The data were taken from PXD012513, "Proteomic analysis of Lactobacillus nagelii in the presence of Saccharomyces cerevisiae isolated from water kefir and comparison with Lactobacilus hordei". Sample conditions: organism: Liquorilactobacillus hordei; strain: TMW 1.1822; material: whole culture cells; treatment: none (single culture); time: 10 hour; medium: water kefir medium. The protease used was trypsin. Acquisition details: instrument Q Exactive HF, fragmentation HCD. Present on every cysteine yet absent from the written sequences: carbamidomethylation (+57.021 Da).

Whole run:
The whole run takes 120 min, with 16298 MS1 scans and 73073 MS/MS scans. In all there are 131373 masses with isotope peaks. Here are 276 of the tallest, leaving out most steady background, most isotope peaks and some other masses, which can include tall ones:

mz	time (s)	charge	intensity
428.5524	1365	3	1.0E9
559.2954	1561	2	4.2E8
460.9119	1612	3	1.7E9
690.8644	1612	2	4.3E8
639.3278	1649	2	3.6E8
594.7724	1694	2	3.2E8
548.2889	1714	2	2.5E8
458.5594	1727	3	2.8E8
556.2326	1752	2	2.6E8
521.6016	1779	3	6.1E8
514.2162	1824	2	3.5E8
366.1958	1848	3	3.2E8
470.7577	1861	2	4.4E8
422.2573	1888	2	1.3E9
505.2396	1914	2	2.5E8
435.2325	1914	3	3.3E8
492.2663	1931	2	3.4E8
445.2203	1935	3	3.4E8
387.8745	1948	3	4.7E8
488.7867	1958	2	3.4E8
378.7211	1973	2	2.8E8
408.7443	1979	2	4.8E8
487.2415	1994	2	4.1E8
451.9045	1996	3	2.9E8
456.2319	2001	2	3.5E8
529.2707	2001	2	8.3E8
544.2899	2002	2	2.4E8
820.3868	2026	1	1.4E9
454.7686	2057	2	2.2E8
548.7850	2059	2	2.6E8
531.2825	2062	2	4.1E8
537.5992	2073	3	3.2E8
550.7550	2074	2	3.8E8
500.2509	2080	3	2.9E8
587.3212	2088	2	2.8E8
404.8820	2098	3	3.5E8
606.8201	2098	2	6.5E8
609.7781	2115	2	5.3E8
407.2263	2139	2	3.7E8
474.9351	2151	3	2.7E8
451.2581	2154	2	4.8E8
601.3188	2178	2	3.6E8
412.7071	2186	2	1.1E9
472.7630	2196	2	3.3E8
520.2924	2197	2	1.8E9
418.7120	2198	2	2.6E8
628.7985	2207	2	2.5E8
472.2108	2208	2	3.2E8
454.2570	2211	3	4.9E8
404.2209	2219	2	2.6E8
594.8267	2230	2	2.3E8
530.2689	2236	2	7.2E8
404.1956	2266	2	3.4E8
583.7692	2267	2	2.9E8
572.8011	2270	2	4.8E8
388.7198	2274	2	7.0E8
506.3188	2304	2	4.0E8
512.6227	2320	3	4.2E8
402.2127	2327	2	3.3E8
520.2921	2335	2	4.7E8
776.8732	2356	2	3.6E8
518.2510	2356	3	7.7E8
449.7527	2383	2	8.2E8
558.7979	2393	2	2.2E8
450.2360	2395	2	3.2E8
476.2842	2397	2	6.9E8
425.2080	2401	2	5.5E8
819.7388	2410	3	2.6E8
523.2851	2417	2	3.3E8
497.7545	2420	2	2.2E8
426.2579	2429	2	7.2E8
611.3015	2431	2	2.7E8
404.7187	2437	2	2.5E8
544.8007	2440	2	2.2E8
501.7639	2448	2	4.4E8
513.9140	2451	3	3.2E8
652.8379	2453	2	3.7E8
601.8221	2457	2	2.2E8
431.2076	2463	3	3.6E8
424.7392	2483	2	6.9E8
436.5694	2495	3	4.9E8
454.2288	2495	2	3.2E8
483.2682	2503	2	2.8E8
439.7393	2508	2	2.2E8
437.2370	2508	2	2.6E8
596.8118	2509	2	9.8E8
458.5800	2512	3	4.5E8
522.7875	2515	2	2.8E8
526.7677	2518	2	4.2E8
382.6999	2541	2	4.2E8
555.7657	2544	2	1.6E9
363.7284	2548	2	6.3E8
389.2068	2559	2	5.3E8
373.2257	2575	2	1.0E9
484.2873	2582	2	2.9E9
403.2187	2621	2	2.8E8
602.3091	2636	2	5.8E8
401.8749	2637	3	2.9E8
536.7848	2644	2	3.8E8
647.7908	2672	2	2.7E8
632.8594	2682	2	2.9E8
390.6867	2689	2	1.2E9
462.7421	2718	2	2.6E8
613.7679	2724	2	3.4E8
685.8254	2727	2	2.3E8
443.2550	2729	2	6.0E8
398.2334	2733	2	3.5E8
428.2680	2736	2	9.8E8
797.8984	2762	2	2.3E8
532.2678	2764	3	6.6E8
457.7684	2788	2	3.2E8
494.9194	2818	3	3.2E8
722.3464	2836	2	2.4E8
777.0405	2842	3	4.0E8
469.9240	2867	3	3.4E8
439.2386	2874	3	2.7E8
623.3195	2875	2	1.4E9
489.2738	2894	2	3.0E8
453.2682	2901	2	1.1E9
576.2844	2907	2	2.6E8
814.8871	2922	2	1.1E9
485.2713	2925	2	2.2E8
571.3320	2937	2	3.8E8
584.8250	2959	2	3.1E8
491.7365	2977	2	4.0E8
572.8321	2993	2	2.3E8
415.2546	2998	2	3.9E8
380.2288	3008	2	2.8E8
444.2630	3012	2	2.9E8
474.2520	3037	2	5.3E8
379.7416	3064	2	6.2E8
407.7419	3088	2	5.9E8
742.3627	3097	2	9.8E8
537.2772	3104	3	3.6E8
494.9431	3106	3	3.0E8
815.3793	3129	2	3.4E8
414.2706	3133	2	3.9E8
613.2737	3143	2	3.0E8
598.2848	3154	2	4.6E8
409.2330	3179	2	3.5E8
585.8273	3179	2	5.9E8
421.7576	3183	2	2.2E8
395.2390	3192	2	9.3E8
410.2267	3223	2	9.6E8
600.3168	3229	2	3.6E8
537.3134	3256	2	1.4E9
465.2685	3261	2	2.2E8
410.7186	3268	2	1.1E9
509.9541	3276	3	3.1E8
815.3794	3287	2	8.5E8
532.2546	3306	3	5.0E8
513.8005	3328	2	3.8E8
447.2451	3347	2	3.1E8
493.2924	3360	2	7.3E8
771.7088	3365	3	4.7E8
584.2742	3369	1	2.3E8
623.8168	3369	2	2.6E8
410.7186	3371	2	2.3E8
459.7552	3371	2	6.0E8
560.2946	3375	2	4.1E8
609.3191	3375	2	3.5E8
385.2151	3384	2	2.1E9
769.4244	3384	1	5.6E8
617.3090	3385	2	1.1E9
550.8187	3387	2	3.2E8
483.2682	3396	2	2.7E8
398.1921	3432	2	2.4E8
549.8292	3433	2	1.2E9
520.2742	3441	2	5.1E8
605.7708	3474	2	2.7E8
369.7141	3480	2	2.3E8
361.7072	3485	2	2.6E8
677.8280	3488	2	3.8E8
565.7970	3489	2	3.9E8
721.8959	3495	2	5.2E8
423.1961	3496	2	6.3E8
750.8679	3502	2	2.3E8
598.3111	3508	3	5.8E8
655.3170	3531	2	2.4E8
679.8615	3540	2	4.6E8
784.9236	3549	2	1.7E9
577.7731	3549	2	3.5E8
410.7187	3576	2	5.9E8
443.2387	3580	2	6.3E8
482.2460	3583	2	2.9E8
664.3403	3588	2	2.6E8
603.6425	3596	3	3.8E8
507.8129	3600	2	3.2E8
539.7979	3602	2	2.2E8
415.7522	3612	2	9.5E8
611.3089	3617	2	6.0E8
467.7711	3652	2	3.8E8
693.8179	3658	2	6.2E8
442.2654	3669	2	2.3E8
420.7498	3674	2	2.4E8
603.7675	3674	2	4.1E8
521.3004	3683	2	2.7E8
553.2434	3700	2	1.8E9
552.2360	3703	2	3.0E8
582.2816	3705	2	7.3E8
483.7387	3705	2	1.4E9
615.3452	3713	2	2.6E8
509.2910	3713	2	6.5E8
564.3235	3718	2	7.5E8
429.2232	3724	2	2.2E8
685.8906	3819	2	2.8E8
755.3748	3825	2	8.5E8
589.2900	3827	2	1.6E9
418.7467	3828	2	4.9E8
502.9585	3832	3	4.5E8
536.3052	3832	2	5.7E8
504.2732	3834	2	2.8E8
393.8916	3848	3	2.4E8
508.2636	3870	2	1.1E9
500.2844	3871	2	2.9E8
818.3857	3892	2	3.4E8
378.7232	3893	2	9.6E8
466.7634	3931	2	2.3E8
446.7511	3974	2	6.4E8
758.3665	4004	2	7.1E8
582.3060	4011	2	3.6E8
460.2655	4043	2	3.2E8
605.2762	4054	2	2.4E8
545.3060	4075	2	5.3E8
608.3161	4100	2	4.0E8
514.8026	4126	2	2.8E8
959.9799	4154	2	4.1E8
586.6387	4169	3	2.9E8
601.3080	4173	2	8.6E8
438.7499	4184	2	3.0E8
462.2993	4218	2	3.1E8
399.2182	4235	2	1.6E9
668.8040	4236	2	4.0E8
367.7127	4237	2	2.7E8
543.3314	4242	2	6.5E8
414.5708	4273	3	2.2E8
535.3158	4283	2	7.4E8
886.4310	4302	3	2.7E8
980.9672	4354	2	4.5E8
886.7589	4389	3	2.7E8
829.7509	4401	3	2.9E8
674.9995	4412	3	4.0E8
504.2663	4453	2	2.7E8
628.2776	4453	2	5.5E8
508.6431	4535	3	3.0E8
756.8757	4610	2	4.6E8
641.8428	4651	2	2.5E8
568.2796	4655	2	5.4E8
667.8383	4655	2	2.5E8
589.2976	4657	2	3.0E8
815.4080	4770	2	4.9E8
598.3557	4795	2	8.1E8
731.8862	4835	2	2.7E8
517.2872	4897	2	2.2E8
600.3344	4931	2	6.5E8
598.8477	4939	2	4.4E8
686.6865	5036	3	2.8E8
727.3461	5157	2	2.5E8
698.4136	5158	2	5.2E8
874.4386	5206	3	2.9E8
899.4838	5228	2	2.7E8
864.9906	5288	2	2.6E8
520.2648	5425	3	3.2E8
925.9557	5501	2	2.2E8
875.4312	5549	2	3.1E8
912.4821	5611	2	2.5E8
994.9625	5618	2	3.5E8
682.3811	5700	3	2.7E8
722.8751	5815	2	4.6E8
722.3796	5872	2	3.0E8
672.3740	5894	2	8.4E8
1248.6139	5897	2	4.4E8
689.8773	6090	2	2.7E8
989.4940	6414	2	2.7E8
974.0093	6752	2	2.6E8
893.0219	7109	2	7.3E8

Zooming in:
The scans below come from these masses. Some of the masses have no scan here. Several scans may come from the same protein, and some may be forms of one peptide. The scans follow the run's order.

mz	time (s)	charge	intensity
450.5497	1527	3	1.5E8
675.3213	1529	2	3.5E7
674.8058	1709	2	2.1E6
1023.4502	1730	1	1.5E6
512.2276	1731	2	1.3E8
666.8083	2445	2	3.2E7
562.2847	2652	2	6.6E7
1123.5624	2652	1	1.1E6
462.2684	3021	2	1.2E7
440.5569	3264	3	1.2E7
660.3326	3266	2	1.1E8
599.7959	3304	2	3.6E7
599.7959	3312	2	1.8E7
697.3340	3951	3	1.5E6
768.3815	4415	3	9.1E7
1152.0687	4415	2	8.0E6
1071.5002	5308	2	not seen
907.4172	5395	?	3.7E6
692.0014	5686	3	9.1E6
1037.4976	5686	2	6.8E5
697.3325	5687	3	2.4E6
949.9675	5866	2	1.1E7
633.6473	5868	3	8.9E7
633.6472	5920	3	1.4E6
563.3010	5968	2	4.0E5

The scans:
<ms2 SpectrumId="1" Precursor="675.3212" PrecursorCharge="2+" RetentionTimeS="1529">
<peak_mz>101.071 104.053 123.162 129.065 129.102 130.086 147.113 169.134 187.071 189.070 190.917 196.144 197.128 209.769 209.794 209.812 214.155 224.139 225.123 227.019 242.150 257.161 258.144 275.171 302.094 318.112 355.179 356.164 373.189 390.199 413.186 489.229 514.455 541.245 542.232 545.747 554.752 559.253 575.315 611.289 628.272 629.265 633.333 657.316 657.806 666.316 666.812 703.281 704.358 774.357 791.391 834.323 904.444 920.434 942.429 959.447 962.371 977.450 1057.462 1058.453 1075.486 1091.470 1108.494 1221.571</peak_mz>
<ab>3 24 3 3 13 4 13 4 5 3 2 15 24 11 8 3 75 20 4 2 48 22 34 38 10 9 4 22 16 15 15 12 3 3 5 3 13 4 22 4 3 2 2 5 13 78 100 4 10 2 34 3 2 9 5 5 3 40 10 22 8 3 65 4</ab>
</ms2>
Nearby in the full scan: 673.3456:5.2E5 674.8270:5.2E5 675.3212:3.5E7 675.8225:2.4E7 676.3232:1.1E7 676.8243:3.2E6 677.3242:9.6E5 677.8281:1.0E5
Assigned peaks: 147.113 [y1 +K] | 275.171 [y2 +Q] | 390.199 [y3 +D] | 575.315 [y5 +GK] | 704.358 [y6 +E] | 791.391 [y7 +S] | 920.434 [y8 +E] | 977.450 [y9 +G] | 489.229 [y9++] | 1108.494 [y10 +M] | 554.752 [y10++] | 1221.571 [y11 +L] | 611.289 [y11++] | 242.150 [b2 +QL] | 373.189 [b3 +M] | 559.253 [b5 +GE] | 1075.486 [b10] | 129.102 [y1-H2O] | 130.086 [y1-NH3] | 257.161 [y2-H2O] | 258.144 [y2-NH3] | 774.357 [y7-NH3] | 959.447 [y9-H2O] | 1091.470 [y10-NH3] | 545.747 [y10-H2O++] | 224.139 [b2-H2O] | 225.123 [b2-NH3] | 355.179 [b3-H2O] | 356.164 [b3-NH3] | 413.186 [b4-NH3] | 541.245 [b5-H2O] | 542.232 [b5-NH3] | 628.272 [b6-H2O] | 629.265 [b6-NH3] | 942.429 [b9-H2O] | 1057.462 [b10-H2O] | 1058.453 [b10-NH3] | 101.071 [a1] | 214.155 [a2] | 666.316 [parent-H2O++] | 666.812 [parent-NH3++] | 187.071 [internal GE] | 189.070 [internal MG] | 318.112 [internal MGE] | 104.053 [imm. M]
Proposed peptide: QLMGESEGKDQK
Chance of being right: 99%

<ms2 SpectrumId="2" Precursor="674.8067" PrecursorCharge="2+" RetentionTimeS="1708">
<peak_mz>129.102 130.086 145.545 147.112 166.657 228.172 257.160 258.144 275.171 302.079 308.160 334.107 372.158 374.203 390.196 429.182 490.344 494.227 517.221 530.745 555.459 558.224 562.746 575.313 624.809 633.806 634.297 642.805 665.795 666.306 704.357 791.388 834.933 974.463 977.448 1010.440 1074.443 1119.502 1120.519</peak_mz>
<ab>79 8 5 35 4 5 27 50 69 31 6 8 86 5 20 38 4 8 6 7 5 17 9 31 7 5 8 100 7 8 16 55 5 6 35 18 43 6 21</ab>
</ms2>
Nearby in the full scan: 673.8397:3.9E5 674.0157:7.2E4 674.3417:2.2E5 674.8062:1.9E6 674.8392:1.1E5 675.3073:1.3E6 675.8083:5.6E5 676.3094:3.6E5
Against scan 1, this peptide measures about 1.03 Da lighter. Shared peaks include that scan's y1, y2, y3, y5, y6, y7 and y9. Moved by the same mass: that scan's b3 to 372.158, b5 to 558.224, b10 to 1074.443.
Assigned peaks: 147.112 [y1 +K] | 275.171 [y2 +Q] | 390.196 [y3 +D] | 575.313 [y5 +GK] | 704.357 [y6 +E] | 791.388 [y7 +S] | 977.448 [y9 +GE] | 562.746 [y10++ +M(ox)] | 372.158 [b3 +(pyro)-QLM(ox)] | 429.182 [b4 +G] | 558.224 [b5 +E] | 1074.443 [b10] | 129.102 [y1-H2O] | 130.086 [y1-NH3] | 257.160 [y2-H2O] | 258.144 [y2-NH3] | 530.745 [y10-CH4SO++] | 308.160 [b3-CH4SO] | 494.227 [b5-CH4SO] | 1010.440 [b10-CH4SO] | 642.805 [parent-CH4SO++] | 665.795 [parent-H2O++] | 334.107 [internal M(ox)GE]
Proposed peptide: (pyro)-QLM(ox)GESEGKDQK
Chance of being right: 99%

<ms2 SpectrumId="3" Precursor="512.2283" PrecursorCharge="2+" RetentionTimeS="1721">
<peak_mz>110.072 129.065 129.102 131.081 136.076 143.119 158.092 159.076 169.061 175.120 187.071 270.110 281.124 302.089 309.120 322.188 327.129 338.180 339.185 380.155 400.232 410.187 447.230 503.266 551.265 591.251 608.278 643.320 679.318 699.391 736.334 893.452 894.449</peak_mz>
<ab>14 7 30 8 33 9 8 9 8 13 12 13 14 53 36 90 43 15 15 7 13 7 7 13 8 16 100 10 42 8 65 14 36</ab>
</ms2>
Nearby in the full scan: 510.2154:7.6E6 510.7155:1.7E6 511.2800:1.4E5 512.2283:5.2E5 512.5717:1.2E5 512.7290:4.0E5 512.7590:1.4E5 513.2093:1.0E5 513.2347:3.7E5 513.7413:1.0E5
Assigned peaks: 175.120 [y1 +R] | 322.188 [y2 +F] | 551.265 [y4 +ND] | 608.278 [y5 +G] | 679.318 [y6 +A] | 736.334 [y7 +G] | 187.071 [b2 +EG] | 158.092 [y1-NH3] | 591.251 [y5-NH3] | 410.187 [y8-H2O++] | 169.061 [b2-H2O] | 270.110 [b3-H2O] | 327.129 [b4-H2O] | 159.076 [a2] | 129.065 [internal GA]
Proposed peptide: EGTGAGNDFR
Chance of being right: 99%

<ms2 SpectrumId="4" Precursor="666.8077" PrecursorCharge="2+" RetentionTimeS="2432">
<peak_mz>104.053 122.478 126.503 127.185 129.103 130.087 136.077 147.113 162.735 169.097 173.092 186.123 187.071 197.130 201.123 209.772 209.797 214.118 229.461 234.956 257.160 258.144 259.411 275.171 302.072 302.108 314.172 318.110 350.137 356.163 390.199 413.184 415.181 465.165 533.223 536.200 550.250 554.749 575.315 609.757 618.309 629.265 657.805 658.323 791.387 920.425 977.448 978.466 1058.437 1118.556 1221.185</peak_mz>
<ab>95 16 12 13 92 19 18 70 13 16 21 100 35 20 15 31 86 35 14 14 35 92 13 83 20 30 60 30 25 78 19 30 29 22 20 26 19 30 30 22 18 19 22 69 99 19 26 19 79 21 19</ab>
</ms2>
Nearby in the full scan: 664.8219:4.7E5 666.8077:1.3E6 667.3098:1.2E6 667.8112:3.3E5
Against scan 2, this peptide measures about 16.00 Da lighter. The peaks in common include scan 2's y1, y2, y3, y5, y7 and y9. Moved by the same mass, divided by the ion's charge: scan 2's b3 to 356.163, b4 to 413.184, b10 to 1058.437, y10++ to 554.749.
Assigned peaks: 147.113 [y1 +K] | 275.171 [y2 +Q] | 390.199 [y3 +D] | 575.315 [y5 +GK] | 791.387 [y7 +SE] | 920.425 [y8 +E] | 977.448 [y9 +G] | 554.749 [y10++ +M] | 356.163 [b3 +(pyro)-QLM] | 413.184 [b4 +G] | 629.265 [b6 +ES] | 1058.437 [b10] | 129.103 [y1-H2O] | 130.087 [y1-NH3] | 257.160 [y2-H2O] | 258.144 [y2-NH3] | 197.130 [a2] | 657.805 [parent-H2O++] | 186.123 [internal GK] | 187.071 [internal GE] | 318.110 [internal MGE] | 104.053 [imm. M]
Proposed peptide: (pyro)-QLMGESEGKDQK
Chance of being right: 99%

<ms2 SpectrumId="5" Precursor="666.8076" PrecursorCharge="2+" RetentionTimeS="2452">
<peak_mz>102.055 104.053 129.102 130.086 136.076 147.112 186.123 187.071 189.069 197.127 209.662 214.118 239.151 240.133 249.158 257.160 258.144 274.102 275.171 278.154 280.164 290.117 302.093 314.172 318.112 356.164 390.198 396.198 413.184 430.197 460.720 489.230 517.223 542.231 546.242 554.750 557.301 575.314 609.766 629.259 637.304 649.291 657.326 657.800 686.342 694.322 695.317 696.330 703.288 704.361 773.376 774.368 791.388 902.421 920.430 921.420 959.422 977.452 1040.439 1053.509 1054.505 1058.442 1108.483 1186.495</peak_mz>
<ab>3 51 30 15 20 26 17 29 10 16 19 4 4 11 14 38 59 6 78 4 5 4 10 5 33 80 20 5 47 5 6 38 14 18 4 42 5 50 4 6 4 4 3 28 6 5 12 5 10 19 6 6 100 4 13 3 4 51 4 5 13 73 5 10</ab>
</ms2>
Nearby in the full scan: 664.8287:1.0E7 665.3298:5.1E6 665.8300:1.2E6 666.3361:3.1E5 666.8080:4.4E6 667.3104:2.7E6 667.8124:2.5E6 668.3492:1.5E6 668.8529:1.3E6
The same precursor as scan 4 and at about the same time. The peaks in common include that scan's y1, y2, y3, y5, y7, y8, y9 and y10++.
Assigned peaks: 147.112 [y1 +K] | 275.171 [y2 +Q] | 390.198 [y3 +D] | 575.314 [y5 +GK] | 704.361 [y6 +E] | 791.388 [y7 +S] | 396.198 [y7++] | 920.430 [y8 +E] | 460.720 [y8++] | 977.452 [y9 +G] | 489.230 [y9++] | 1108.483 [y10 +M] | 554.750 [y10++] | 356.164 [b3 +(pyro)-QLM] | 413.184 [b4 +G] | 542.231 [b5 +E] | 629.259 [b6 +S] | 1058.442 [b10] | 1186.495 [b11 +Q] | 129.102 [y1-H2O] | 130.086 [y1-NH3] | 257.160 [y2-H2O] | 258.144 [y2-NH3] | 557.301 [y5-H2O] | 686.342 [y6-H2O] | 773.376 [y7-H2O] | 774.368 [y7-NH3] | 902.421 [y8-H2O] | 546.242 [y10-NH3++] | 1040.439 [b10-H2O] | 197.127 [a2] | 657.800 [parent-H2O++] | 186.123 [internal GK] | 187.071 [internal GE] | 189.069 [internal MG] | 274.102 [internal GES] | 318.112 [internal MGE] | 102.055 [imm. E] | 104.053 [imm. M]
Proposed peptide: (pyro)-QLMGESEGKDQK
Chance of being right: 99%

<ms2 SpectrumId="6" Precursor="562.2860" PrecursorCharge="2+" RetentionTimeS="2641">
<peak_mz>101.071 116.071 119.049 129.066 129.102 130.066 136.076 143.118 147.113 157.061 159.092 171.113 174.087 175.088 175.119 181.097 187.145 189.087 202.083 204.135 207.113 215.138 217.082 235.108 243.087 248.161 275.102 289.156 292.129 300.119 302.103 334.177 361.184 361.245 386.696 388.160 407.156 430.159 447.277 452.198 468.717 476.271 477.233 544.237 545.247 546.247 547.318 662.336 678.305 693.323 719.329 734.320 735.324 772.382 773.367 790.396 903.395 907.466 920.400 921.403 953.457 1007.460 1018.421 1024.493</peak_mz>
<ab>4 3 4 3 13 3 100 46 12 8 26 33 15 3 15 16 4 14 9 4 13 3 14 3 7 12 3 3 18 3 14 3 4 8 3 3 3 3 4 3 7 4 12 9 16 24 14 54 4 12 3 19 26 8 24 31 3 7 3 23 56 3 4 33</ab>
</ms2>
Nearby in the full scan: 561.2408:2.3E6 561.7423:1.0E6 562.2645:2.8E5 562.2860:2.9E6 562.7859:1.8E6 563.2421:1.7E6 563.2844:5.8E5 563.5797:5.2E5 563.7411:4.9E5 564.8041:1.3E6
Assigned peaks: 147.113 [y1 +K] | 248.161 [y2 +T] | 361.245 [y3 +L] | 476.271 [y4 +D] | 662.336 [y6 +DA] | 790.396 [y7 +Q] | 953.457 [y8 +Y] | 477.233 [y8++] | 1024.493 [y9 +A] | 171.113 [b2 +VA] | 334.177 [b3 +Y] | 129.102 [y1-H2O] | 772.382 [y7-H2O] | 773.367 [y7-NH3] | 386.696 [y7-H2O++] | 468.717 [y8-NH3++] | 1007.460 [y9-NH3] | 143.118 [a2] | 187.145 [internal LT-CO] | 207.113 [internal AY-CO] | 215.138 [internal LT] | 235.108 [internal AY] | 292.129 [internal YQ] | 407.156 [internal YQD] | 430.159 [internal QDAD] | 101.071 [imm. Q] | 136.076 [imm. Y]
Proposed peptide: VAYQDADLTK
Chance of being right: 99%

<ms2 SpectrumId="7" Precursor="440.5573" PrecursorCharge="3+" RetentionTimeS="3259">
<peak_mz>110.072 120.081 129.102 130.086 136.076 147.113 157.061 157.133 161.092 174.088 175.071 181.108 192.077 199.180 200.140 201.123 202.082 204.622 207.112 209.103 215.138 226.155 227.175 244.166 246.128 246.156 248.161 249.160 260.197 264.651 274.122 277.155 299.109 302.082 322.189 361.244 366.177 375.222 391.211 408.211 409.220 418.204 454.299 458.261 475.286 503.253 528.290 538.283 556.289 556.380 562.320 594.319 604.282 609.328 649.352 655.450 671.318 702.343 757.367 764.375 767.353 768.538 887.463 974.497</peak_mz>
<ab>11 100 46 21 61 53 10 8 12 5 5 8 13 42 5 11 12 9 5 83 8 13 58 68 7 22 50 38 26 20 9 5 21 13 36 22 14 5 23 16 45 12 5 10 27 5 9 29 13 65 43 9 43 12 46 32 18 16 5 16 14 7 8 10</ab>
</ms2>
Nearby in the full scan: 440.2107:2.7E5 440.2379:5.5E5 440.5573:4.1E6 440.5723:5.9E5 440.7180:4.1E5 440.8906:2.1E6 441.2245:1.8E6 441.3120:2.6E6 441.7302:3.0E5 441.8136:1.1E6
Assigned peaks: 147.113 [y1 +K] | 248.161 [y2 +T] | 361.244 [y3 +L] | 475.286 [y4 +N] | 562.320 [y5 +S] | 649.352 [y6 +S] | 764.375 [y7 +D] | 209.103 [b2 +AH] | 322.189 [b3 +I] | 409.220 [b4 +S] | 556.289 [b5 +F] | 671.318 [b6 +D] | 129.102 [y1-H2O] | 130.086 [y1-NH3] | 458.261 [y4-NH3] | 391.211 [b4-H2O] | 538.283 [b5-H2O] | 181.108 [a2] | 528.290 [a5] | 157.061 [internal SS-H2O] | 174.088 [internal SN-CO] | 175.071 [internal SS] | 201.123 [internal IS] | 202.082 [internal SN] | 215.138 [internal LT] | 110.072 [imm. H] | 120.081 [imm. F]
Proposed peptide: AHISFDSSNLTK
Chance of being right: 99%

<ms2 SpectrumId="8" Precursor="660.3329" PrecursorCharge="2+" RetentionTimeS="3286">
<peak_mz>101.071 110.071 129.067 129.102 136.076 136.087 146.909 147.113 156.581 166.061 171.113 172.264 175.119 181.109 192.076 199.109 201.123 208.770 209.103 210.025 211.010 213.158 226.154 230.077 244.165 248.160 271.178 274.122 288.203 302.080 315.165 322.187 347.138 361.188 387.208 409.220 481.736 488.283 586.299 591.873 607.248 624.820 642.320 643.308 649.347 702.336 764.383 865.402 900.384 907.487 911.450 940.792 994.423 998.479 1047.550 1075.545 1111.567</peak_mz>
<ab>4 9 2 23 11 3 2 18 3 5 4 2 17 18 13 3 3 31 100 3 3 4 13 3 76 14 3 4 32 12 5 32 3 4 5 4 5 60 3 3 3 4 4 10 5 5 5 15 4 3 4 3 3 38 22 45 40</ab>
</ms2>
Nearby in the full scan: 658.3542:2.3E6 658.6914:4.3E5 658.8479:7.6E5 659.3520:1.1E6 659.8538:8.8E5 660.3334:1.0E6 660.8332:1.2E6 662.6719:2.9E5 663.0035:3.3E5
The same neutral mass as scan 7, in a different charge state and at about the same time. The peaks in common include that scan's b2, b3, b4, y1, y2, y6 and y7.
Assigned peaks: 147.113 [y1 +K] | 248.160 [y2 +T] | 649.347 [y6] | 764.383 [y7 +D] | 911.450 [y8 +F] | 998.479 [y9 +S] | 1111.567 [y10 +I] | 624.820 [y11++ +H] | 209.103 [b2 +AH] | 322.187 [b3 +I] | 409.220 [b4 +S] | 129.102 [y1-H2O] | 181.109 [a2] | 315.165 [internal SNL] | 110.071 [imm. H]
Proposed peptide: AHISFDSSNLTK
Chance of being right: 99%

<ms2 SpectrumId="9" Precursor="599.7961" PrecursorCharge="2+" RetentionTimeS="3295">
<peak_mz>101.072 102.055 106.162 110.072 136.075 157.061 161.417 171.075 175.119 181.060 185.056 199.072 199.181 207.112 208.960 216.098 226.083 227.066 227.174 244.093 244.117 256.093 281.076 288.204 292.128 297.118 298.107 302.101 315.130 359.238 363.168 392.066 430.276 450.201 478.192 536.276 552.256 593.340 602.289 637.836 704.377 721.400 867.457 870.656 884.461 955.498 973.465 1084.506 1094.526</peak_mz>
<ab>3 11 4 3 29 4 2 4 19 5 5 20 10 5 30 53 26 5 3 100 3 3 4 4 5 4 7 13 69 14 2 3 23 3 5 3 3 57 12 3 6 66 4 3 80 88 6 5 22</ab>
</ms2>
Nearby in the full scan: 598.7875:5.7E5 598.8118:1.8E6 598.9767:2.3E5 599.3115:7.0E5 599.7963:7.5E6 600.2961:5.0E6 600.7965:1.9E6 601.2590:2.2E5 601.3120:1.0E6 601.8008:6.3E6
Assigned peaks: 175.119 [y1 +R] | 288.204 [y2 +L] | 359.238 [y3 +A] | 430.276 [y4 +A] | 593.340 [y5 +Y] | 721.400 [y6 +Q] | 884.461 [y7 +Y] | 955.498 [y8 +A] | 244.093 [b2 +NE] | 315.130 [b3 +A] | 478.192 [b4 +Y] | 704.377 [y6-NH3] | 226.083 [b2-H2O] | 227.066 [b2-NH3] | 297.118 [b3-H2O] | 298.107 [b3-NH3] | 216.098 [a2] | 450.201 [a4] | 292.128 [internal YQ] | 363.168 [internal AYQ] | 101.072 [imm. Q] | 102.055 [imm. E] | 136.075 [imm. Y]
Proposed peptide: NEAYQYAALR
Chance of being right: 99%

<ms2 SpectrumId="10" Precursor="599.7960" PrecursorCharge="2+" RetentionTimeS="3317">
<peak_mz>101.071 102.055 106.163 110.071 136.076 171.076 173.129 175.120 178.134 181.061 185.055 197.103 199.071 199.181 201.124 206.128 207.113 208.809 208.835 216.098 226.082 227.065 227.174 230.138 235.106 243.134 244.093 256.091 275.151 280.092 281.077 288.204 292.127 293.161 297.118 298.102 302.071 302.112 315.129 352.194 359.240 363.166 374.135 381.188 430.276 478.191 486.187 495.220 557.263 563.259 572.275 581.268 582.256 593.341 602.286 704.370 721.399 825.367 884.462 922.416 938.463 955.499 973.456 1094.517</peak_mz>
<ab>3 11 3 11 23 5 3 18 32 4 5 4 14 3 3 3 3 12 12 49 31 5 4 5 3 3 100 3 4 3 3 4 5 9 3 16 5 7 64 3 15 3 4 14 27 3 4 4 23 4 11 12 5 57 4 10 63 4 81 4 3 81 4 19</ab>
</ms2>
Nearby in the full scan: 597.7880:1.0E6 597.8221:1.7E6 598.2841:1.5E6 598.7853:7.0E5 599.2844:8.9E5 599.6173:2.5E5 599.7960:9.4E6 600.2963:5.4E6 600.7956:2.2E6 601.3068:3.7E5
The same precursor as scan 9 and at about the same time. Recurring here: that scan's y1, y2, y3, y4, y5, y6, y7 and y8.
Assigned peaks: 175.120 [y1 +R] | 288.204 [y2 +L] | 359.240 [y3 +A] | 430.276 [y4 +A] | 593.341 [y5 +Y] | 721.399 [y6 +Q] | 884.462 [y7 +Y] | 955.499 [y8 +A] | 244.093 [b2 +NE] | 315.129 [b3 +A] | 478.191 [b4 +Y] | 704.370 [y6-NH3] | 226.082 [b2-H2O] | 227.065 [b2-NH3] | 297.118 [b3-H2O] | 298.102 [b3-NH3] | 216.098 [a2] | 207.113 [internal AY-CO] | 235.106 [internal AY] | 292.127 [internal YQ] | 363.166 [internal AYQ] | 101.071 [imm. Q] | 102.055 [imm. E] | 136.076 [imm. Y]
Proposed peptide: NEAYQYAALR
Chance of being right: 99%

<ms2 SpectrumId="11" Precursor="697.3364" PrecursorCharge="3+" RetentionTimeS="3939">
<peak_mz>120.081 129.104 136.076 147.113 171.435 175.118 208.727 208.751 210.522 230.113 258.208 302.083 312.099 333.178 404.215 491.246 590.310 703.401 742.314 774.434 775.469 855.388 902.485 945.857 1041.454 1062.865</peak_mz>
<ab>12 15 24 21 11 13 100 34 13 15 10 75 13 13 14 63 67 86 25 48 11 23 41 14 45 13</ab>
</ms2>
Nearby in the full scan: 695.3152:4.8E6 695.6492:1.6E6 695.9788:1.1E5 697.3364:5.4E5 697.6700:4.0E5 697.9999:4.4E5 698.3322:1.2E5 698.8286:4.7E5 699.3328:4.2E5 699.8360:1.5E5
Assigned peaks: 147.113 [y1 +K] | 333.178 [y3 +AD] | 404.215 [y4 +A] | 491.246 [y5 +S] | 590.310 [y6 +V] | 703.401 [y7 +L] | 774.434 [y8 +A] | 902.485 [y9 +Q] | 742.314 [b6] | 855.388 [b7 +L] | 1041.454 [b9 +GE] | 129.104 [y1-H2O] | 230.113 [internal SAA] | 120.081 [imm. F]
Proposed peptide: FVHDNELGEM(ox)QALVSAADK
Chance of being right: 99%

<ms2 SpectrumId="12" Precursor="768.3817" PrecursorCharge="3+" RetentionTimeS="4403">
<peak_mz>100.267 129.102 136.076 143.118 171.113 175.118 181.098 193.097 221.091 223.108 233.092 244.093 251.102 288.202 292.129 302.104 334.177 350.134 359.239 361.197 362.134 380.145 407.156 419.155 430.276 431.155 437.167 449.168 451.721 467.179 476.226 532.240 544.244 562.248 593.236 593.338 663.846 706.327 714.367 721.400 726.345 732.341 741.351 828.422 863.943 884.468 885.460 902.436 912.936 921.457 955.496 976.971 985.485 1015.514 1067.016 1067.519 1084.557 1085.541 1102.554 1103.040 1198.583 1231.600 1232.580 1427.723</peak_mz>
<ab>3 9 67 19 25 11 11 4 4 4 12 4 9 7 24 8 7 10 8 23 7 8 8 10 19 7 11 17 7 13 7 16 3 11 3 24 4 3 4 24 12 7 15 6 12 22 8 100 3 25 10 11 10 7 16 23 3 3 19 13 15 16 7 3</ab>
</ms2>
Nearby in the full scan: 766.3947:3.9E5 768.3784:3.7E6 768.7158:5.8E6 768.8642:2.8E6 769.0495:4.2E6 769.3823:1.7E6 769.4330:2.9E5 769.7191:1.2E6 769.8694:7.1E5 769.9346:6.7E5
Compared with scan 9, this peptide measures about 1104.55 Da heavier. Recurring here: scan 9's y1, y2, y3, y4, y5, y6, y7 and y8.
Assigned peaks: 175.118 [y1 +R] | 288.202 [y2 +L] | 359.239 [y3 +A] | 430.276 [y4 +A] | 593.338 [y5 +Y] | 721.400 [y6 +Q] | 361.197 [y6++] | 884.468 [y7 +Y] | 955.496 [y8 +A] | 1084.557 [y9 +E] | 1198.583 [y10 +N] | 663.846 [y11++ +K] | 1427.723 [y12 +T] | 714.367 [y12++] | 828.422 [y14++ +DL] | 863.943 [y15++ +A] | 921.457 [y16++ +D] | 985.485 [y17++ +Q] | 1067.016 [y18++ +Y] | 171.113 [b2 +VA] | 334.177 [b3 +Y] | 1067.519 [y9-NH3] | 912.936 [y16-NH3++] | 976.971 [y17-NH3++] | 143.118 [a2] | 244.093 [internal QD] | 292.129 [internal YQ] | 407.156 [internal YQD] | 136.076 [imm. Y]
Proposed peptide: VAYQDADLTKNEAYQYAALR
Chance of being right: 99%

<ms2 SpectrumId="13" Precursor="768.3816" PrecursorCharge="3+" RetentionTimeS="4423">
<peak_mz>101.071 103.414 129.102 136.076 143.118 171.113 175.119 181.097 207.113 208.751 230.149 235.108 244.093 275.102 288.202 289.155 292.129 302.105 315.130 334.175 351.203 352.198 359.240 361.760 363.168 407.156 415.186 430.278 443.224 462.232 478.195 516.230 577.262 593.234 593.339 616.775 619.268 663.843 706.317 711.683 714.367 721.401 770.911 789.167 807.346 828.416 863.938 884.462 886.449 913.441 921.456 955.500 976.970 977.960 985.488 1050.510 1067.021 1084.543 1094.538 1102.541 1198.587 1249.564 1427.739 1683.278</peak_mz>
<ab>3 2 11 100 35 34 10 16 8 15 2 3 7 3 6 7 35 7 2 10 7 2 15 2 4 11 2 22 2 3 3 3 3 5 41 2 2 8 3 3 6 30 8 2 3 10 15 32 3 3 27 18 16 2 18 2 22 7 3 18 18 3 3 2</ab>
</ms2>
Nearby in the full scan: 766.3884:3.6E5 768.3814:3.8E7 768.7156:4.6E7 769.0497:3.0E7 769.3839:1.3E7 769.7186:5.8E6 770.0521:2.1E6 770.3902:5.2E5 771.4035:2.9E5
Same precursor as scan 12 and at about the same time. Shared peaks include that scan's y11++, y12, y12++, y14++, y15++, y16++, y17++ and y18++.
Assigned peaks: 175.119 [y1 +R] | 288.202 [y2 +L] | 359.240 [y3 +A] | 430.278 [y4 +A] | 593.339 [y5 +Y] | 721.401 [y6 +Q] | 884.462 [y7 +Y] | 955.500 [y8 +A] | 1084.543 [y9 +E] | 1198.587 [y10 +N] | 663.843 [y11++ +K] | 1427.739 [y12 +T] | 714.367 [y12++] | 770.911 [y13++ +L] | 828.416 [y14++ +D] | 863.938 [y15++ +A] | 921.456 [y16++ +D] | 985.488 [y17++ +Q] | 1067.021 [y18++ +Y] | 711.683 [y18+++] | 1102.541 [y19++ +A] | 171.113 [b2 +VA] | 334.175 [b3 +Y] | 462.232 [b4 +Q] | 577.262 [b5 +D] | 976.970 [y17-NH3++] | 143.118 [a2] | 207.113 [internal AY-CO] | 230.149 [internal TK] | 235.108 [internal AY] | 244.093 [internal QD] | 292.129 [internal YQ] | 315.130 [internal QDA] | 363.168 [internal AYQ] | 407.156 [internal YQD] | 415.186 [internal DADL] | 443.224 [internal KNEA] | 478.195 [internal AYQD] | 101.071 [imm. Q] | 136.076 [imm. Y]
Proposed peptide: VAYQDADLTKNEAYQYAALR
Chance of being right: 99%

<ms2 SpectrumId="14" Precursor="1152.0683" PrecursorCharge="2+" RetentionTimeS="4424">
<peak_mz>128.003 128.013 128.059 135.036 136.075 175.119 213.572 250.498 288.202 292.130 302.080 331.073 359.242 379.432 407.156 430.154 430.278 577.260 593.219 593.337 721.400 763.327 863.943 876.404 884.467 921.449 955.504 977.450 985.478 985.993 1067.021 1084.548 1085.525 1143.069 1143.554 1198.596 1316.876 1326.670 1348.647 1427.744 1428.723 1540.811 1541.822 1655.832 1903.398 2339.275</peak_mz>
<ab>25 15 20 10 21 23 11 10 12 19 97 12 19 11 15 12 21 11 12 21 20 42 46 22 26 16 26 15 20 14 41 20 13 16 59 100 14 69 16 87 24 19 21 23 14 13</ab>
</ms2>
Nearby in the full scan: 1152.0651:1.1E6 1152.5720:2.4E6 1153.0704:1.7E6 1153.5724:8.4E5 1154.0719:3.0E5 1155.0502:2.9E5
The same neutral mass as scan 13, at another charge and at about the same time. The peaks in common include that scan's y8, y9, y10, y12, y15++, y16++, y17++ and y18++.
Assigned peaks: 175.119 [y1 +R] | 288.202 [y2 +L] | 359.242 [y3 +A] | 430.278 [y4 +A] | 593.337 [y5 +Y] | 721.400 [y6 +Q] | 884.467 [y7 +Y] | 955.504 [y8 +A] | 1084.548 [y9 +E] | 1198.596 [y10 +N] | 1326.670 [y11 +K] | 1427.744 [y12 +T] | 1540.811 [y13 +L] | 1655.832 [y14 +D] | 863.943 [y15++ +A] | 921.449 [y16++ +D] | 985.478 [y17++ +Q] | 1067.021 [y18++ +Y] | 577.260 [b5] | 763.327 [b7 +AD] | 876.404 [b8 +L] | 977.450 [b9 +T] | 1348.647 [b12 +KNE] | 1143.069 [parent-H2O++] | 1143.554 [parent-NH3++] | 292.130 [internal YQ] | 407.156 [internal YQD] | 136.075 [imm. Y] | 1541.822 [y13 13C]
Proposed peptide: VAYQDADLTKNEAYQYAALR
Chance of being right: 99%

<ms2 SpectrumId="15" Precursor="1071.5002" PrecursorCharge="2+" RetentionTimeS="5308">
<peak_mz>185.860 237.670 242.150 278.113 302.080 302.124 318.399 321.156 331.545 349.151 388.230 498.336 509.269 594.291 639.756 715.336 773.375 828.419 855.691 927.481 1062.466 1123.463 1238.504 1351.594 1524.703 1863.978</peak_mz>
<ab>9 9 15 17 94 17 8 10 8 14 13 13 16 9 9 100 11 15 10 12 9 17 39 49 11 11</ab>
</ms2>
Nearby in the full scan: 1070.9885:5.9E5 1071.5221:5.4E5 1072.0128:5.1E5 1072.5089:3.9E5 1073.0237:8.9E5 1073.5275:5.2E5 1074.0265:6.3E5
Assigned peaks: 388.230 [y4] | 715.336 [y7 +PDD] | 828.419 [y8 +I] | 927.481 [y9 +V] | 1062.466 [parent-NH3++]
Proposed peptide: TEADAEGYETFVIPDDVGGR picked at isotope +1
Chance of being right: 90%

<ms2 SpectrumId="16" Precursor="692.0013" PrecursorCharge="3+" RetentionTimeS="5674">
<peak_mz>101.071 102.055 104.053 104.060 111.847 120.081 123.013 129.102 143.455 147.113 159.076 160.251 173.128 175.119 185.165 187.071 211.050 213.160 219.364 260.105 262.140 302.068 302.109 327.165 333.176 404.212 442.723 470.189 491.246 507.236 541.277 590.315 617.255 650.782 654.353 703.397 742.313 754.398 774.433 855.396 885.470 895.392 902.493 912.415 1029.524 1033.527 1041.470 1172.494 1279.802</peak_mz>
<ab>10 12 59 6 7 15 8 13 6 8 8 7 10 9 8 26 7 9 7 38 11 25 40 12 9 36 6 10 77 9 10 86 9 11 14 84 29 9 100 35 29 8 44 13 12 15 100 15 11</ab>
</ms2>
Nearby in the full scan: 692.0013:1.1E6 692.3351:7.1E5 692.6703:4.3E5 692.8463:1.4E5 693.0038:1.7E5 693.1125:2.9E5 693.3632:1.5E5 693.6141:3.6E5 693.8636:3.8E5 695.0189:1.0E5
Relative to scan 11, this peptide measures about 16.01 Da lighter. Shared peaks include that scan's y1, y3, y4, y5, y6, y7, y8 and y9.
Assigned peaks: 147.113 [y1 +K] | 262.140 [y2 +D] | 333.176 [y3 +A] | 404.212 [y4 +A] | 491.246 [y5 +S] | 590.315 [y6 +V] | 703.397 [y7 +L] | 774.433 [y8 +A] | 902.493 [y9 +Q] | 1033.527 [y10 +M] | 742.313 [b6] | 855.396 [b7 +L] | 912.415 [b8 +G] | 1041.470 [b9 +E] | 1172.494 [b10 +M] | 650.782 [b11++ +Q] | 129.102 [y1-H2O] | 885.470 [y9-NH3] | 895.392 [b8-NH3] | 159.076 [internal SA] | 185.165 [internal LV-CO] | 187.071 [internal GE] | 213.160 [internal LV] | 260.105 [internal MQ] | 101.071 [imm. Q] | 102.055 [imm. E] | 104.053 [imm. M] | 120.081 [imm. F]
Proposed peptide: FVHDNELGEMQALVSAADK
Chance of being right: 99%

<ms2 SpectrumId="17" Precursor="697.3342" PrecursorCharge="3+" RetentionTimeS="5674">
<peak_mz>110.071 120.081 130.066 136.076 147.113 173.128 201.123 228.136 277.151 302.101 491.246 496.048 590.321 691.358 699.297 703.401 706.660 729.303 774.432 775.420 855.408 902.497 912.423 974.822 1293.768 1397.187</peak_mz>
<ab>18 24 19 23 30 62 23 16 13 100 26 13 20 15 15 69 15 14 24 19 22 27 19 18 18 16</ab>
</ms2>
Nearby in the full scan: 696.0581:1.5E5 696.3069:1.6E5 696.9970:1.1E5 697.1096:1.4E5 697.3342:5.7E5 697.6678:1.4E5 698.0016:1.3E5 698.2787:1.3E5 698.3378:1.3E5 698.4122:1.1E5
Same precursor as scan 11, but 29 min later. The peaks in common include that scan's b7, y1, y5, y6, y7, y8 and y9.
Assigned peaks: 147.113 [y1 +K] | 491.246 [y5] | 590.321 [y6 +V] | 703.401 [y7 +L] | 774.432 [y8 +A] | 902.497 [y9 +Q] | 855.408 [b7] | 912.423 [b8 +G] | 110.071 [imm. H] | 120.081 [imm. F]
Proposed peptide: FVHDNELGEM(ox)QALVSAADK
Chance of being right: 90%

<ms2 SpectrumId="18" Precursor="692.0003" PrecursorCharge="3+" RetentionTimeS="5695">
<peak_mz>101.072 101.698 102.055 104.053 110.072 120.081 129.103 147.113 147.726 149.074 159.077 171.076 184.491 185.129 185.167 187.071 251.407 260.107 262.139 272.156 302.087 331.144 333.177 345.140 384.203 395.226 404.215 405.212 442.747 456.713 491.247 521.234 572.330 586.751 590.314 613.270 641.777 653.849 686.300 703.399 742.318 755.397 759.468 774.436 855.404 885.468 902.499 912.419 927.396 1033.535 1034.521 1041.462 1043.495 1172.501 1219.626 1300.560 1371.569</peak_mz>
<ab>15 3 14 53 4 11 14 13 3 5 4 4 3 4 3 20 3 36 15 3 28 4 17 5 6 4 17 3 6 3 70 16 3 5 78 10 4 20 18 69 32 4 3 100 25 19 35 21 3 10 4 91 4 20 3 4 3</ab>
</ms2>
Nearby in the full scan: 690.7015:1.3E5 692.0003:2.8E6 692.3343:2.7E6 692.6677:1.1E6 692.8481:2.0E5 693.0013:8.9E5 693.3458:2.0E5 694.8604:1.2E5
Same precursor as scan 16 and at about the same time. The peaks in common include scan 16's y3, y4, y5, y6, y7, y8, y9 and y10.
Assigned peaks: 147.113 [y1 +K] | 262.139 [y2 +D] | 333.177 [y3 +A] | 404.215 [y4 +A] | 491.247 [y5 +S] | 590.314 [y6 +V] | 703.399 [y7 +L] | 774.436 [y8 +A] | 902.499 [y9 +Q] | 1033.535 [y10 +M] | 384.203 [b3 +FVH] | 613.270 [b5 +DN] | 742.318 [b6 +E] | 855.404 [b7 +L] | 912.419 [b8 +G] | 456.713 [b8++] | 1041.462 [b9 +E] | 521.234 [b9++] | 1172.501 [b10 +M] | 586.751 [b10++] | 1300.560 [b11 +Q] | 686.300 [b12++ +A] | 129.103 [y1-H2O] | 885.468 [y9-NH3] | 442.747 [y9-H2O++] | 641.777 [b11-H2O++] | 159.077 [internal SA] | 185.129 [internal AL] | 187.071 [internal GE] | 260.107 [internal MQ] | 331.144 [internal MQA] | 345.140 [internal SAAD] | 101.072 [imm. Q] | 102.055 [imm. E] | 104.053 [imm. M] | 110.072 [imm. H] | 120.081 [imm. F]
Proposed peptide: FVHDNELGEMQALVSAADK
Chance of being right: 99%

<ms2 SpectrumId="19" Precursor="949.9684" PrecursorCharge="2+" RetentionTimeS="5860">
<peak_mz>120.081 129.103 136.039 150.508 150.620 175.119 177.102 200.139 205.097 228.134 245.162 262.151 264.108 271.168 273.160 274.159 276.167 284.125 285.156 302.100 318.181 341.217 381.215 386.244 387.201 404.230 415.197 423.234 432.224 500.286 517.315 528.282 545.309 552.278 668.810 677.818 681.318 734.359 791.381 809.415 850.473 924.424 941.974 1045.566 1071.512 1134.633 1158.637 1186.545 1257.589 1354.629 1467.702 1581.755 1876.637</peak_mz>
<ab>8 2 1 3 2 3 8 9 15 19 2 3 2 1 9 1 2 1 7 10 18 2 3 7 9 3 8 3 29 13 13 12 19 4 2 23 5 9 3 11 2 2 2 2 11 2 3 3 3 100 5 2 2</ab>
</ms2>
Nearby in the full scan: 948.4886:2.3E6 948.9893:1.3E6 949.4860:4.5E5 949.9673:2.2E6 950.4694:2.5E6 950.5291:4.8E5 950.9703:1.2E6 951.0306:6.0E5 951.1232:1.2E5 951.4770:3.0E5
Assigned peaks: 175.119 [y1 +R] | 276.167 [y2 +T] | 423.234 [y3 +F] | 552.278 [y4 +E] | 681.318 [y5 +E] | 809.415 [y6 +K] | 1071.512 [y8 +FD] | 1186.545 [y9 +D] | 1354.629 [y11 +PA] | 677.818 [y11++] | 1467.702 [y12 +L] | 734.359 [y12++] | 1581.755 [y13 +N] | 791.381 [y13++] | 205.097 [b2 +GF] | 318.181 [b3 +L] | 432.224 [b4 +N] | 545.309 [b5 +L] | 668.810 [y11-H2O++] | 415.197 [b4-NH3] | 528.282 [b5-NH3] | 177.102 [a2] | 404.230 [a4] | 517.315 [a5] | 200.139 [internal LN-CO] | 228.134 [internal LN] | 284.125 [internal PAD] | 341.217 [internal LNL] | 120.081 [imm. F]
Proposed peptide: GFLNLPADFDKEEFTR
Chance of being right: 99%

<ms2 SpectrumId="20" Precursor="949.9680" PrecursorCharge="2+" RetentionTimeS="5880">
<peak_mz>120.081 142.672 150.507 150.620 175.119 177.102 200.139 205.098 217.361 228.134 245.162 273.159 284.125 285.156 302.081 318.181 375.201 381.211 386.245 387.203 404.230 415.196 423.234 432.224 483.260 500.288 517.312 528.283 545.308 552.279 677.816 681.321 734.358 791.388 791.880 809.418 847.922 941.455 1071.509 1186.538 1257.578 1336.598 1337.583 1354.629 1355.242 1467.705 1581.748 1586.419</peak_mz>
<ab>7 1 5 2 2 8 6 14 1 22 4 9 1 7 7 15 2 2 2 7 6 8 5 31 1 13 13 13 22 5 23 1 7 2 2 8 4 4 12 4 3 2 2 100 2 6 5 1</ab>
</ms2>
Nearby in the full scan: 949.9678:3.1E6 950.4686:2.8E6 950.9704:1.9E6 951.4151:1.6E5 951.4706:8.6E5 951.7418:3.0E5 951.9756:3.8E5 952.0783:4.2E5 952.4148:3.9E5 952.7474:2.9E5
Same precursor as scan 19 and at about the same time. Recurring here: scan 19's y8, y9, y11, y11++, y12, y12++, y13 and y13++.
Assigned peaks: 175.119 [y1 +R] | 423.234 [y3 +FT] | 552.279 [y4 +E] | 681.321 [y5 +E] | 809.418 [y6 +K] | 1071.509 [y8 +FD] | 1186.538 [y9 +D] | 1257.578 [y10 +A] | 1354.629 [y11 +P] | 677.816 [y11++] | 1467.705 [y12 +L] | 734.358 [y12++] | 1581.748 [y13 +N] | 791.388 [y13++] | 847.922 [y14++ +L] | 205.098 [b2 +GF] | 318.181 [b3 +L] | 432.224 [b4 +N] | 545.308 [b5 +L] | 415.196 [b4-NH3] | 528.283 [b5-NH3] | 177.102 [a2] | 404.230 [a4] | 517.312 [a5] | 941.455 [parent-NH3++] | 200.139 [internal LN-CO] | 228.134 [internal LN] | 284.125 [internal PAD] | 375.201 [internal FLN] | 120.081 [imm. F]
Proposed peptide: GFLNLPADFDKEEFTR
Chance of being right: 99%

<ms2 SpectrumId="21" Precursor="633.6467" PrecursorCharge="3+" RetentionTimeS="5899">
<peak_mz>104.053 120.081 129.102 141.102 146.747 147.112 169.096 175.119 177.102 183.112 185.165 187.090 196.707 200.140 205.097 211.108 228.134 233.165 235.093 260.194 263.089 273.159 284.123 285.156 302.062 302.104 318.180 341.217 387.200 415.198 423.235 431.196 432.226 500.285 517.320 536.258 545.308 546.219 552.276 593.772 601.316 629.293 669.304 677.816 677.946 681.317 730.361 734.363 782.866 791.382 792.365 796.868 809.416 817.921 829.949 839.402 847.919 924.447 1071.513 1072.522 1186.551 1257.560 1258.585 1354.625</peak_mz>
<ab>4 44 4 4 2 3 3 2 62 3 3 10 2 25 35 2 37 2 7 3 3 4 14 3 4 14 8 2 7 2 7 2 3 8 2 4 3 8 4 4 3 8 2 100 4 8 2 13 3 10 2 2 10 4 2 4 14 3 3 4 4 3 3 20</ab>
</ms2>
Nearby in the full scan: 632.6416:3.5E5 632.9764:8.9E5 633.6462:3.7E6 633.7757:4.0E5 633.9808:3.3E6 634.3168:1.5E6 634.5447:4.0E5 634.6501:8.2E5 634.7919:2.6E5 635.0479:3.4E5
Same neutral mass as scan 20, at another charge and at about the same time. Shared peaks include that scan's y8, y9, y10, y11, y11++, y12++, y13++ and y14++.
Assigned peaks: 175.119 [y1 +R] | 423.235 [y3 +FT] | 552.276 [y4 +E] | 681.317 [y5 +E] | 809.416 [y6 +K] | 924.447 [y7 +D] | 1071.513 [y8 +F] | 536.258 [y8++] | 1186.551 [y9 +D] | 593.772 [y9++] | 1257.560 [y10 +A] | 629.293 [y10++] | 1354.625 [y11 +P] | 677.816 [y11++] | 734.363 [y12++ +L] | 791.382 [y13++ +N] | 847.919 [y14++ +L] | 205.097 [b2 +GF] | 318.180 [b3 +L] | 432.226 [b4 +N] | 545.308 [b5 +L] | 669.304 [y11-NH3++] | 782.866 [y13-NH3++] | 839.402 [y14-NH3++] | 187.090 [b2-H2O] | 415.198 [b4-NH3] | 1072.522 [b10-H2O] | 177.102 [a2] | 141.102 [internal PA-CO] | 169.096 [internal PA] | 200.140 [internal LN-CO] | 228.134 [internal LN] | 284.123 [internal PAD] | 341.217 [internal LNL] | 431.196 [internal PADF] | 546.219 [internal PADFD] | 120.081 [imm. F]
Proposed peptide: GFLNLPADFDKEEFTR
Chance of being right: 99%

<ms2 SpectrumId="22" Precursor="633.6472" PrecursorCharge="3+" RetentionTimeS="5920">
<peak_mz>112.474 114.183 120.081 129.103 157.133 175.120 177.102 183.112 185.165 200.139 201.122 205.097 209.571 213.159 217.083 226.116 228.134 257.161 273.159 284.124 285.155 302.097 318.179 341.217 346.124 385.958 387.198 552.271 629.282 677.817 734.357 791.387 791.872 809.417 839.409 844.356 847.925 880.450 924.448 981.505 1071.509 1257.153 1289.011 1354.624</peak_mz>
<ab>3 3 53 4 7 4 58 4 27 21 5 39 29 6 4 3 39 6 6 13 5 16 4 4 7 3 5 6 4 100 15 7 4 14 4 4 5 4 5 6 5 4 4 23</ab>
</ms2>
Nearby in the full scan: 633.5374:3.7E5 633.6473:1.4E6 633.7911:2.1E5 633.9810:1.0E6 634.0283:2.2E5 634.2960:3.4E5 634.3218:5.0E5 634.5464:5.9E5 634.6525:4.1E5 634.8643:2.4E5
The same precursor as scan 21 and at about the same time. The peaks in common include scan 21's y7, y8, y10++, y11, y11++, y12++, y13++ and y14++.
Assigned peaks: 175.120 [y1 +R] | 552.271 [y4 +EFT] | 809.417 [y6 +KE] | 924.448 [y7 +D] | 1071.509 [y8 +F] | 629.282 [y10++ +AD] | 1354.624 [y11 +P] | 677.817 [y11++] | 734.357 [y12++ +L] | 791.387 [y13++ +N] | 847.925 [y14++ +L] | 205.097 [b2 +GF] | 318.179 [b3 +L] | 839.409 [y14-NH3++] | 177.102 [a2] | 200.139 [internal LN-CO] | 228.134 [internal LN] | 284.124 [internal PAD] | 341.217 [internal LNL] | 120.081 [imm. F]
Proposed peptide: GFLNLPADFDKEEFTR
Chance of being right: 99%

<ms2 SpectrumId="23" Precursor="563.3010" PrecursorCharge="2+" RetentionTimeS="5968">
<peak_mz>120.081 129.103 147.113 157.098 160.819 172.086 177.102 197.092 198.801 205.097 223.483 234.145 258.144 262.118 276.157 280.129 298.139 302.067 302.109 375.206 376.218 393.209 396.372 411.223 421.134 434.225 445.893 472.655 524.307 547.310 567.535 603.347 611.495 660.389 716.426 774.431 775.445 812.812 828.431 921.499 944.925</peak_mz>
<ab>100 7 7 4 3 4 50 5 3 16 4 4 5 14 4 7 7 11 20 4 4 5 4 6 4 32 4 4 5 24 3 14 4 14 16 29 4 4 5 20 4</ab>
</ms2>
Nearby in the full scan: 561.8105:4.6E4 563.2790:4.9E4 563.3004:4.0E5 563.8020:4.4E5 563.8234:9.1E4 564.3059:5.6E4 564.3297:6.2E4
Assigned peaks: 147.113 [y1 +K] | 276.157 [y2 +E] | 434.225 [y4 +SA] | 547.310 [y5 +L] | 660.389 [y6 +L] | 774.431 [y7 +N] | 921.499 [y8 +F] | 205.097 [b2 +GF] | 129.103 [y1-H2O] | 258.144 [y2-H2O] | 177.102 [a2] | 262.118 [internal FN] | 120.081 [imm. F]
Proposed peptide: GFFNLLSAEK
Chance of being right: 99%

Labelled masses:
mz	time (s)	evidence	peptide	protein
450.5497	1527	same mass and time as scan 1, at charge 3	QLMGESEGKDQK	pgi
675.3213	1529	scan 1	QLMGESEGKDQK	pgi
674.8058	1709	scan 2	(pyro)-QLM(ox)GESEGKDQK	pgi
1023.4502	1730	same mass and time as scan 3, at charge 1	EGTGAGNDFR	pgi
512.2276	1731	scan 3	EGTGAGNDFR	pgi
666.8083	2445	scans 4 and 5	(pyro)-QLMGESEGKDQK	pgi
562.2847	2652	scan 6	VAYQDADLTK	pgi
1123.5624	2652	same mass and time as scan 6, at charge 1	VAYQDADLTK	pgi
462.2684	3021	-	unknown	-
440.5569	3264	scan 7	AHISFDSSNLTK	pgi
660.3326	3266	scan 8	AHISFDSSNLTK	pgi
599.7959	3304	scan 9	NEAYQYAALR	pgi
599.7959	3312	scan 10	NEAYQYAALR	pgi
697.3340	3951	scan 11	FVHDNELGEM(ox)QALVSAADK	pgi
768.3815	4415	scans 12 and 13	VAYQDADLTKNEAYQYAALR	pgi
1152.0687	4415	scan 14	VAYQDADLTKNEAYQYAALR	pgi
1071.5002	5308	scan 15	TEADAEGYETFVIPDDVGGR picked at isotope +1	pgi
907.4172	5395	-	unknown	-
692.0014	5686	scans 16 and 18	FVHDNELGEMQALVSAADK	pgi
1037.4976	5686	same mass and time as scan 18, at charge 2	FVHDNELGEMQALVSAADK	pgi
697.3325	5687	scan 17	FVHDNELGEM(ox)QALVSAADK	pgi
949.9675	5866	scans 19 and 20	GFLNLPADFDKEEFTR	pgi
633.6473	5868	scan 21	GFLNLPADFDKEEFTR	pgi
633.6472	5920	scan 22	GFLNLPADFDKEEFTR	pgi
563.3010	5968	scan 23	GFFNLLSAEK	pgi

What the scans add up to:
- Scans 1, 2, 3, 4, 5, 6, 7, 8, 9, 10, 11, 12, 13, 14, 15, 16, 17, 18, 19, 20, 21, 22 and 23: 10 peptides of Glucose-6-phosphate isomerase (pgi, A0A3S6QQ96, Liquorilactobacillus hordei). These scans cover residues 2-32, 36-61, 98-107, 188-207, 238-257 and 286-297 of its 449 residues.